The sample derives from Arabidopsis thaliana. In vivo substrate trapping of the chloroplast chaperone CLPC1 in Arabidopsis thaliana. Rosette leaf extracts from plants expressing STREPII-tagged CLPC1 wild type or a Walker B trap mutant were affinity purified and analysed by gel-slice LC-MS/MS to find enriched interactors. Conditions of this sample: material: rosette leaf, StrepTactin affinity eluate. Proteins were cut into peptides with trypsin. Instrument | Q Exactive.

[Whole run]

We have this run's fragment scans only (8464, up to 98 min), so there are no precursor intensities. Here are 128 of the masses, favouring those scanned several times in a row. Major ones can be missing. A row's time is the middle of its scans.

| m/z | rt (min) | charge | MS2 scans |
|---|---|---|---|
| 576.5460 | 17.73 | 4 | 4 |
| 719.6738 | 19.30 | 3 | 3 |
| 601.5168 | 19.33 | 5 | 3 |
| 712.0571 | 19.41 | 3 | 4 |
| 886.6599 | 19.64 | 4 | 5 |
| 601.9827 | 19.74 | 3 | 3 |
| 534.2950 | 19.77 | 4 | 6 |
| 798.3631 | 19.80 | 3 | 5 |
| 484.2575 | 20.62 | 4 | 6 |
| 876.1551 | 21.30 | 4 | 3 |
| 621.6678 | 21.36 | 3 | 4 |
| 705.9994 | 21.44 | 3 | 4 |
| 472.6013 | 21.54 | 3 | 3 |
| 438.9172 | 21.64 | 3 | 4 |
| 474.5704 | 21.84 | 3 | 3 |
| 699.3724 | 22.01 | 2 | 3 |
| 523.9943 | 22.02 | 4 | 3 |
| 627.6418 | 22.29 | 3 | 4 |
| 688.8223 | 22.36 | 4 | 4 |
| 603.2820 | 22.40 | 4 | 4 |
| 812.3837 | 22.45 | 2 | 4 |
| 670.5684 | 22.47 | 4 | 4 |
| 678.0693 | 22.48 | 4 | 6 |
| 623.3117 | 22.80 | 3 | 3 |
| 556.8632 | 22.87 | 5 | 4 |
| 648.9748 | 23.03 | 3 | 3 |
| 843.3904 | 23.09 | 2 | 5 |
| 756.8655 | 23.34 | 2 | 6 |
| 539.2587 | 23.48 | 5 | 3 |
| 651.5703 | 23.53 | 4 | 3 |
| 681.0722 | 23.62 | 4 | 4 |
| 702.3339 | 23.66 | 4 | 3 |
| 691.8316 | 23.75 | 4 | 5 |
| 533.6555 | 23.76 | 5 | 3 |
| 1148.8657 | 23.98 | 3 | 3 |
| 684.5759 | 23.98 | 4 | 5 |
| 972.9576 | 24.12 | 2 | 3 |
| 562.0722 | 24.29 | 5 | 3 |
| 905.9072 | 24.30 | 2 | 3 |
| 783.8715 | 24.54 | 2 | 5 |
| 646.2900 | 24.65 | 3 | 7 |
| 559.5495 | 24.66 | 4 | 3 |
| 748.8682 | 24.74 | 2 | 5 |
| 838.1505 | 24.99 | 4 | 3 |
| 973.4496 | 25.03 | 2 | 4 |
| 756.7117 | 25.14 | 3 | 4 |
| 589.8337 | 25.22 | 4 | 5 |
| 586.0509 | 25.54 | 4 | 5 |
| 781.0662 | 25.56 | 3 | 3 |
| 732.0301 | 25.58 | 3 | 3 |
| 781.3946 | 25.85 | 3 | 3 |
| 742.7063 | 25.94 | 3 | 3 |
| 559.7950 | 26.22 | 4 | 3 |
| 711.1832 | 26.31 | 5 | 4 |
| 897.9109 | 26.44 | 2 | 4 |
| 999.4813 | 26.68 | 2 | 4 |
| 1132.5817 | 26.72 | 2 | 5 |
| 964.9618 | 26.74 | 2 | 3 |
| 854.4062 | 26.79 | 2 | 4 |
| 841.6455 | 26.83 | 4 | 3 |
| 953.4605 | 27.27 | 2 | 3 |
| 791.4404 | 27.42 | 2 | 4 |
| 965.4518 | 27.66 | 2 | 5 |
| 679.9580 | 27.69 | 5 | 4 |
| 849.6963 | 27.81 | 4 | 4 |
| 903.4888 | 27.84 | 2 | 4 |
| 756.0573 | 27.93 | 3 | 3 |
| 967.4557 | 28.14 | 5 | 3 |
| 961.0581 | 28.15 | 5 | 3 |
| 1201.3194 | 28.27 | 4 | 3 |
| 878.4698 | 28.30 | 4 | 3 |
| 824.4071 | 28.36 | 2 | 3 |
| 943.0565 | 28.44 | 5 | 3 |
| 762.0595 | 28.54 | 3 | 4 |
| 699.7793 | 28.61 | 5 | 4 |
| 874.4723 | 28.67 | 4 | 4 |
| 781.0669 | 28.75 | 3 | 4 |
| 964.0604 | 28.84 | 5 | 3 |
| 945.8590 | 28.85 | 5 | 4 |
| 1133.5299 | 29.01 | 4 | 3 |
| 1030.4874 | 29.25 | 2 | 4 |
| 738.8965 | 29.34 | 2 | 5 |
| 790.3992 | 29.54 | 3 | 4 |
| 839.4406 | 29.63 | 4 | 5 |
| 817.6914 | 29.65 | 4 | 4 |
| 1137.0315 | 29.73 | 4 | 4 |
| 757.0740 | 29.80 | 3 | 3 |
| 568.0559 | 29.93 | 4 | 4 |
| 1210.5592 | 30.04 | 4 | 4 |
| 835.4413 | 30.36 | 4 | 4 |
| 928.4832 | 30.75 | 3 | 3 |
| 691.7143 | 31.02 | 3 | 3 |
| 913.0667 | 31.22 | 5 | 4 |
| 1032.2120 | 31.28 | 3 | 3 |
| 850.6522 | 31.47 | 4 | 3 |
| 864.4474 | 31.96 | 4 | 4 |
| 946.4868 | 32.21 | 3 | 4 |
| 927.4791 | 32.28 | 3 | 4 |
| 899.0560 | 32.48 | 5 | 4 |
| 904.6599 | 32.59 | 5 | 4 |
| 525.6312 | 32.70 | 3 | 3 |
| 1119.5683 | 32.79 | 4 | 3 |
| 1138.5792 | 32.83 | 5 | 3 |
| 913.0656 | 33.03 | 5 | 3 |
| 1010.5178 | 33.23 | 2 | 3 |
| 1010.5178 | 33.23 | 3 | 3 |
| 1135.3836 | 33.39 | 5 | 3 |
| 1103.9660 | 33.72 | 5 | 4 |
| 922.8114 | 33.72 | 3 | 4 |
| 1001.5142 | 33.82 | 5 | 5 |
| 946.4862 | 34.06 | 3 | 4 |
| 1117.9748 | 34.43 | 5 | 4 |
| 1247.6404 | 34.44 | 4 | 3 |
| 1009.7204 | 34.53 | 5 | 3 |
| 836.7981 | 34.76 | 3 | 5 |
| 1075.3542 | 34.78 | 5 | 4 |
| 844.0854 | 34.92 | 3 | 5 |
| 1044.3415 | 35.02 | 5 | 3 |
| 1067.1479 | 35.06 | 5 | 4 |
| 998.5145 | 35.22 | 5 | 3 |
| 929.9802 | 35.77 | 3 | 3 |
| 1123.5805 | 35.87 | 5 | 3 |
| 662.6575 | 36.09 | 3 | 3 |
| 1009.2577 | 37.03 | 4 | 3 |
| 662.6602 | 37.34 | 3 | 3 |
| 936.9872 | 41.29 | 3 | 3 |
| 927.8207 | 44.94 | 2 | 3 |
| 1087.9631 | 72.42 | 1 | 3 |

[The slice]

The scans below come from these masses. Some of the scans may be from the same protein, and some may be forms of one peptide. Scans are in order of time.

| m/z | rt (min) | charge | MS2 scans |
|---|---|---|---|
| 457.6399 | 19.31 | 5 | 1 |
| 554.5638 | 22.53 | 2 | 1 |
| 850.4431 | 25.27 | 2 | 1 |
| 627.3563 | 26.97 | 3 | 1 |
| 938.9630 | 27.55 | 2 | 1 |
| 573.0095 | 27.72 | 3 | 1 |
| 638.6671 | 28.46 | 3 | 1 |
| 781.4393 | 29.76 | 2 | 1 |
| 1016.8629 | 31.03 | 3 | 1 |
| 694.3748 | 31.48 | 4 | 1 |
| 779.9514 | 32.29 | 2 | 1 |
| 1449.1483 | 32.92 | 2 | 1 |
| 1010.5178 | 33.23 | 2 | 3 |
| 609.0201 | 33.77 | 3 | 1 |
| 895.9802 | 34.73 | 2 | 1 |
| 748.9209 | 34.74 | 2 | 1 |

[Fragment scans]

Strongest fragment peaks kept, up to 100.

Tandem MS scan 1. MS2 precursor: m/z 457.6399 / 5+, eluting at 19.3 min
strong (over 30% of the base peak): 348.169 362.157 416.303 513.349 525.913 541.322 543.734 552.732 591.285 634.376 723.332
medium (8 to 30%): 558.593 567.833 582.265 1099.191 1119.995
Possible peptides:
  DRQWHMYSVTDRPVPIKR (confidence 0.90)
From: Acetyl-CoA carboxylase 2 (ACC2, F4I1L3)
Ions assigned: y3 = 416.303; y4 = 513.349; b12³⁺ = 525.913; y9²⁺ = 541.322; b8-H2O²⁺ = 543.734; b8²⁺ = 552.732; b14³⁺ = 591.285; y11²⁺ = 634.376; b5 = 723.332

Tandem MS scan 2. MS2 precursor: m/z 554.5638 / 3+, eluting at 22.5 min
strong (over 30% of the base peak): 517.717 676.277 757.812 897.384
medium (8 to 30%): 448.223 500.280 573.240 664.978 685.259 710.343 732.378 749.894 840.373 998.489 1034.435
Possible peptides:
  FYGMEHGGGYDSWR (confidence 0.90)
From: Acetyl-CoA carboxylase 2 (ACC2, F4I1L3)
Ions assigned: y3 = 448.223; y9²⁺ = 517.717; y10-H2O²⁺ = 573.240; y12²⁺ = 676.277; y13²⁺ = 757.812; y7 = 840.373; y8 = 897.384; y9 = 1034.435

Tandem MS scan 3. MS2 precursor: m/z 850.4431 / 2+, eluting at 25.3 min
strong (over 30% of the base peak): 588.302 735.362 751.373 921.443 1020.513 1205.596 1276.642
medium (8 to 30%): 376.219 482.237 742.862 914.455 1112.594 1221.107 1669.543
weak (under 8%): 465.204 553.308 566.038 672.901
Possible peptides:
  VVPQAGQVWFPDSAAK (confidence 0.99)
From: Acetyl-CoA carboxylase 2 (ACC2, F4I1L3) (or a close relative)
Ions assigned: y4 = 376.219; internal-PQAGQ = 482.237; y6 = 588.302; y7 = 735.362; y14-NH3²⁺ = 742.862; y14²⁺ = 751.373; y8 = 921.443; y9 = 1020.513; b10 = 1112.594; y11 = 1205.596; y12 = 1276.642

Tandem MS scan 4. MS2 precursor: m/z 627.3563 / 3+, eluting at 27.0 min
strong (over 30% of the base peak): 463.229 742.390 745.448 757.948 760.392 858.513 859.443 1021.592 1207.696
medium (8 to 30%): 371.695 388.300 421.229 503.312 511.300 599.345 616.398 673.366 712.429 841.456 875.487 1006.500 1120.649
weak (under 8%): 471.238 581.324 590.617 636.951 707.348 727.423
Possible peptides:
  HVEPPLSVYLELDKLK (confidence 0.99)
From: Acetyl-CoA carboxylase 2 (ACC2, F4I1L3)
Ions assigned: b7-H2O²⁺ = 371.695; b8-H2O²⁺ = 421.229; b4 = 463.229; y4 = 503.312; y8²⁺ = 511.300; y5 = 616.398; b6 = 673.366; y6-H2O = 727.423; b7-H2O = 742.390; y6 = 745.448; y13²⁺ = 757.948; b7 = 760.392; b8-H2O = 841.456; y7 = 858.513; y8 = 1021.592; y9 = 1120.649; y10 = 1207.696

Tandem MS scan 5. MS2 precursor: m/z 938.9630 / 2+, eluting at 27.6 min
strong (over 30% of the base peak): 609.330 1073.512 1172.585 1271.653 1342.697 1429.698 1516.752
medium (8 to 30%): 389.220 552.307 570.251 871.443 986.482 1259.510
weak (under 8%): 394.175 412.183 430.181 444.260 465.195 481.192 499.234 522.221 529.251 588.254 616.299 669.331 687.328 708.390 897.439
Possible peptides:
  ASTTSSAVVSDYVGYLEK (confidence 0.99)
From: Acetyl-CoA carboxylase 2 (ACC2, F4I1L3)
Ions assigned: internal-VSDY = 465.195; y4 = 552.307; b7-H2O = 588.254; y5 = 609.330; b8-H2O = 687.328; y6 = 708.390; y7 = 871.443; y8 = 986.482; y9 = 1073.512; y10 = 1172.585; y11 = 1271.653; y12 = 1342.697; y13 = 1429.698; y14 = 1516.752

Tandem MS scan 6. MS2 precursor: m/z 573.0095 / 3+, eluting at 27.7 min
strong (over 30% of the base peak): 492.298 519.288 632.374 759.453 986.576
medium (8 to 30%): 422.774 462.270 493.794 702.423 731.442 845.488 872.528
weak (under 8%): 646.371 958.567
Possible peptides:
  LAGHLPLGLNVLGSSLR (confidence 0.99)
From: Disease resistance protein RPP5 (RPP5, F4JNB7)
Ions assigned: y4 = 462.270; b5 = 492.298; b10²⁺ = 493.794; y5 = 519.288; y6 = 632.374; b7 = 702.423; y7 = 731.442; b8 = 759.453; y8 = 845.488; b9 = 872.528; y9 = 958.567; b10 = 986.576

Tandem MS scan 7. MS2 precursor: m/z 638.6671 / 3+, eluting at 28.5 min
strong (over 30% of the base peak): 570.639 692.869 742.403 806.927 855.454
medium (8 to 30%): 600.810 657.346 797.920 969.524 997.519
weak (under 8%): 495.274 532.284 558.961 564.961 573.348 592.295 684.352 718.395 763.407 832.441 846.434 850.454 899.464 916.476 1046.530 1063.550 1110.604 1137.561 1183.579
Possible peptides:
  GFPEVALHFVEDERIR (confidence 0.99)
From: Coatomer subunit alpha-2 (At2g21390, Q9SJT9) (or a close relative)
Ions assigned: y8²⁺ = 532.284; y14³⁺ = 570.639; y4 = 573.348; y9-NH3²⁺ = 592.295; y9²⁺ = 600.810; y10²⁺ = 657.346; y11-NH3²⁺ = 684.352; y11²⁺ = 692.869; y12²⁺ = 742.403; y13-H2O²⁺ = 797.920; y13²⁺ = 806.927; y14-H2O²⁺ = 846.434; y14²⁺ = 855.454; y7-NH3 = 899.464; y7 = 916.476; y8-NH3 = 1046.530; y8 = 1063.550; y9-NH3 = 1183.579

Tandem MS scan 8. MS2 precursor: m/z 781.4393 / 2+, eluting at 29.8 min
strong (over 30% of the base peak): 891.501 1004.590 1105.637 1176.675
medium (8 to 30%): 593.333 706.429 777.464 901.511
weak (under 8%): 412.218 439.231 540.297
Possible peptides:
  IGSGAATLNAIYALAR (confidence 0.90)
From: Bifunctional fucokinase/GDP-fucose pyrophosphorylase (FKGP, Q9LNJ9)
Ions assigned: b6-H2O = 439.231; y6 = 706.429; y7 = 777.464; y8 = 891.501; y9 = 1004.590; y10 = 1105.637; y11 = 1176.675

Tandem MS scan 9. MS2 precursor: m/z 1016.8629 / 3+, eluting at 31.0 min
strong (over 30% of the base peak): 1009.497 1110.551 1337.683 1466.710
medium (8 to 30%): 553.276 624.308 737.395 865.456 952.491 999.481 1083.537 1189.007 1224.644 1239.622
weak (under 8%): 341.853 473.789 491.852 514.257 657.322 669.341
Possible peptides:
  WVIDTIVGKEDGLGVENLTGSGAIAGAYSR (confidence 0.90)
From: Acetyl-CoA carboxylase 2 (ACC2, F4I1L3)
Ions assigned: b4 = 514.257; y5 = 553.276; y6 = 624.308; y14²⁺ = 669.341; y7 = 737.395; y9 = 865.456; y10 = 952.491; y11 = 1009.497; b21-H2O²⁺ = 1083.537; y12 = 1110.551; b11-NH3 = 1239.622; y14 = 1337.683; y15 = 1466.710

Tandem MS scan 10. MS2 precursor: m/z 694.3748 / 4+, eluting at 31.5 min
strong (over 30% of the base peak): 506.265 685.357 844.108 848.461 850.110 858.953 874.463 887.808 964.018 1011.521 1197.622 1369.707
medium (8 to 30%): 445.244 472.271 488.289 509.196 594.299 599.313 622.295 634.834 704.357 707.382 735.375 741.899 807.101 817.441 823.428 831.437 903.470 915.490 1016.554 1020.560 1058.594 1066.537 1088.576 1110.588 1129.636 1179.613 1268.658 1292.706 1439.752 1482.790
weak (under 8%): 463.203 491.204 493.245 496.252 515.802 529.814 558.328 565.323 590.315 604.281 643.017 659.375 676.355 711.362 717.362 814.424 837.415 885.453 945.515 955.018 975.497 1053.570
Possible peptides:
  ILENAGHLPLAYITASVHGLTDIAER (confidence 0.99)
From: Coatomer subunit alpha-2 (At2g21390, Q9SJT9)
Ions assigned: internal-PLAY = 445.244; y9²⁺ = 506.265; internal-PLAYI = 558.328; b11²⁺ = 565.323; y11-H2O²⁺ = 590.315; y11²⁺ = 599.313; y12²⁺ = 634.834; y18³⁺ = 643.017; internal-PLAYIT = 659.375; y13-H2O²⁺ = 676.355; y13²⁺ = 685.357; y6 = 704.357; a7 = 707.382; b7-H2O = 717.362; b7 = 735.375; y14²⁺ = 741.899; y23³⁺ = 807.101; y15-H2O²⁺ = 814.424; y7 = 817.441; y15²⁺ = 823.428; b8-NH3 = 831.437; b8 = 848.461; y24³⁺ = 850.110; y16²⁺ = 858.953; y8 = 874.463; y25³⁺ = 887.808; y17²⁺ = 915.490; b9 = 945.515; y18-H2O²⁺ = 955.018; y18²⁺ = 964.018; y9 = 1011.521; y19²⁺ = 1020.560; b10 = 1058.594; y10 = 1110.588; b11 = 1129.636; y11-H2O = 1179.613; y11 = 1197.622; y12 = 1268.658; b12 = 1292.706; y13 = 1369.707; y14 = 1482.790

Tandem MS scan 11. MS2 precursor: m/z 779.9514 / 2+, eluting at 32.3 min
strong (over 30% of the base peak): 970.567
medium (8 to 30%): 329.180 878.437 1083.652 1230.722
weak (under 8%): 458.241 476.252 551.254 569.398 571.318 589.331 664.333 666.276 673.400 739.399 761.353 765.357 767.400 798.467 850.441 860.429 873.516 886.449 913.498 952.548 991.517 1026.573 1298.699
Possible peptides:
  SLQFLPSIINASLR (confidence 0.90)
From: Acetyl-CoA carboxylase 2 (ACC2, F4I1L3)
Ions assigned: b3 = 329.180; b4-H2O = 458.241; b4 = 476.252; b5 = 589.331; y6 = 673.400; y8 = 873.516; y9 = 970.567; y10 = 1083.652; y11 = 1230.722

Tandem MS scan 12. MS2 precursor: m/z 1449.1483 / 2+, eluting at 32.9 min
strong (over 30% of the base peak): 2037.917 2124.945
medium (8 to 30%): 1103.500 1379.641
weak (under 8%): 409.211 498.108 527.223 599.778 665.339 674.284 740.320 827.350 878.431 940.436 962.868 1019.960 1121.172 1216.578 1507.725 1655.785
Possible peptides:
  VGWSDEVSPGNDFQYIYLSSEDYAR (confidence 0.90)
From: Acetyl-CoA carboxylase 2 (ACC2, F4I1L3)
Ions assigned: b5-H2O = 527.223; b6 = 674.284; y6 = 740.320; y7 = 827.350; y8 = 940.436; y9 = 1103.500; y10 = 1216.578; y11 = 1379.641; y17 = 2037.917; y18 = 2124.945

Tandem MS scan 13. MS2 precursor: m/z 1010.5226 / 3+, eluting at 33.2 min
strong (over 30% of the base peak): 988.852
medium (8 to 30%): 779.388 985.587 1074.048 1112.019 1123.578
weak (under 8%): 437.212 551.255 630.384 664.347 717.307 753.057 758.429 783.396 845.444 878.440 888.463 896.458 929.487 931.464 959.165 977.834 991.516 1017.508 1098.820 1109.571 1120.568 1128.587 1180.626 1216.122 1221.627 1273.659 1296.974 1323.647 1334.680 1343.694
Possible peptides:
  VPTWDAIVLTAASPEQAELYDWQLRR as its M+1 isotope (confidence 0.60)
From: Bifunctional fucokinase/GDP-fucose pyrophosphorylase (FKGP, Q9LNJ9), if the peptide is right
Ions assigned: y5 = 758.429; b7 = 783.396; y15²⁺ = 931.464; y17²⁺ = 1017.508; y18²⁺ = 1074.048; y19²⁺ = 1123.578

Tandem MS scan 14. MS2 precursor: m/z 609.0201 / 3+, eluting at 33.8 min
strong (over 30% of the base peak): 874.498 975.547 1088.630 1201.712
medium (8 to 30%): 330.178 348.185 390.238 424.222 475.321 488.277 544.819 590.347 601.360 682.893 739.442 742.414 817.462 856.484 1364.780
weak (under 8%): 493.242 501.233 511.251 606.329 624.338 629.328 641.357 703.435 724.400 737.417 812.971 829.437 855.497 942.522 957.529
Possible peptides:
  LSFLYLITGNLDKLSK (confidence 0.99)
From: Coatomer subunit alpha-2 (At2g21390, Q9SJT9) (or a close relative)
Ions assigned: b3-H2O = 330.178; internal-LYL = 390.238; internal-FLY = 424.222; y4 = 475.321; y9²⁺ = 488.277; internal-SFLY = 511.251; y10²⁺ = 544.819; y5 = 590.347; y11²⁺ = 601.360; b5-H2O = 606.329; b5 = 624.338; y12²⁺ = 682.893; y6 = 703.435; b6 = 737.417; y13²⁺ = 739.442; y14²⁺ = 812.971; y15²⁺ = 856.484; y8 = 874.498; y9-H2O = 957.529; y9 = 975.547; y10 = 1088.630; y11 = 1201.712; y12 = 1364.780

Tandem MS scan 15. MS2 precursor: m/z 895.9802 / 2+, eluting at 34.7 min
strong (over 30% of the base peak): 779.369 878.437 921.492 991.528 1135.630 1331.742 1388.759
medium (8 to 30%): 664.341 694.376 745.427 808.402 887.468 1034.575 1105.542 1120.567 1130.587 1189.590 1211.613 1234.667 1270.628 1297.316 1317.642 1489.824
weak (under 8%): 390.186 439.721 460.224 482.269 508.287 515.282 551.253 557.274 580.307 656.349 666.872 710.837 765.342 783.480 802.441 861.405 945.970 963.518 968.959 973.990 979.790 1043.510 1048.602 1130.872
Possible peptides:
  GMLTGPVTILNWSFVR (confidence 0.90)
From: 5-methyltetrahydropteroyltriglutamate--homocysteine methyltransferase 1 (MS1, O50008) (or a close relative)
Ions assigned: b5 = 460.224; y4 = 508.287; b6 = 557.274; b7 = 656.349; y5 = 694.376; y6 = 808.402; p-NH3²⁺ = 887.468; y7 = 921.492; y8 = 1034.575; y9 = 1135.630; y11 = 1331.742; y12 = 1388.759; y13 = 1489.824

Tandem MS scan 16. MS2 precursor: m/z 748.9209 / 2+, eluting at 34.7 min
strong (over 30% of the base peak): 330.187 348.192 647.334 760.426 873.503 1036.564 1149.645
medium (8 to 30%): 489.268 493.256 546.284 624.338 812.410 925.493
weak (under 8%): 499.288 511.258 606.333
Against scan 14, the neutral mass is about 328.21 Da lighter. Recurring here: that scan's b5. Shifted by that mass: scan 14's y8 to 546.284 (y5 here), y9 to 647.334 (y6 here), y10 to 760.426 (y7 here), y11 to 873.503 (y8 here), y12 to 1036.564 (y9 here).
Possible peptides:
  LSFLYLITGNLDK (confidence 0.99)
From: Coatomer subunit alpha-2 (At2g21390, Q9SJT9) (or a close relative)
Ions assigned: b3-H2O = 330.187; b3 = 348.192; y4 = 489.268; internal-SFLY = 511.258; y5 = 546.284; b5-H2O = 606.333; b5 = 624.338; y6 = 647.334; y7 = 760.426; y8 = 873.503; y9 = 1036.564; y10 = 1149.645

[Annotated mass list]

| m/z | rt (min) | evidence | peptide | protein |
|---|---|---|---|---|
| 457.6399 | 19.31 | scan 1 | DRQWHMYSVTDRPVPIKR | ACC2 |
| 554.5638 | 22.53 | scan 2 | FYGMEHGGGYDSWR | ACC2 |
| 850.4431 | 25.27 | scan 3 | VVPQAGQVWFPDSAAK | ACC2 (or a close relative) |
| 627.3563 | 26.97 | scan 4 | HVEPPLSVYLELDKLK | ACC2 |
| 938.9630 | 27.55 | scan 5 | ASTTSSAVVSDYVGYLEK | ACC2 |
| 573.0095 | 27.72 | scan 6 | LAGHLPLGLNVLGSSLR | RPP5 |
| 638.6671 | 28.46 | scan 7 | GFPEVALHFVEDERIR | At2g21390 (or a close relative) |
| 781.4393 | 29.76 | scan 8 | IGSGAATLNAIYALAR | FKGP |
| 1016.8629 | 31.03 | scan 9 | WVIDTIVGKEDGLGVENLTGSGAIAGAYSR | ACC2 |
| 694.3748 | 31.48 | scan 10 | ILENAGHLPLAYITASVHGLTDIAER | At2g21390 |
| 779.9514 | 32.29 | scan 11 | SLQFLPSIINASLR | ACC2 |
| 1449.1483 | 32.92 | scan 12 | VGWSDEVSPGNDFQYIYLSSEDYAR | ACC2 |
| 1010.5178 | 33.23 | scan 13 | VPTWDAIVLTAASPEQAELYDWQLRR as its M+1 isotope (uncertain) | FKGP, if the peptide is right |
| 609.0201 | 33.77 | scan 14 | LSFLYLITGNLDKLSK | At2g21390 (or a close relative) |
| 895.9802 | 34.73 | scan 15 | GMLTGPVTILNWSFVR | MS1 (or a close relative) |
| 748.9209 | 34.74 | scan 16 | LSFLYLITGNLDK | At2g21390 (or a close relative) |

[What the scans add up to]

- Scans 1, 2, 3, 4, 5, 9, 11 and 12: 8 peptides of Acetyl-CoA carboxylase 2 (ACC2, F4I1L3). These scans cover residues 496-509, 667-684, 1244-1257, 1361-1376, 1388-1405, 1755-1779, 1798-1827 and 2025-2040 of its 2355 residues. 1 of the peptides could also come from a close relative.
- Scans 7, 10, 14 and 16: 4 peptides of Coatomer subunit alpha-2 (At2g21390, Q9SJT9). These scans cover residues 635-650, 705-720 and 750-775 of its 1218 residues. 3 of the peptides could also come from a close relative.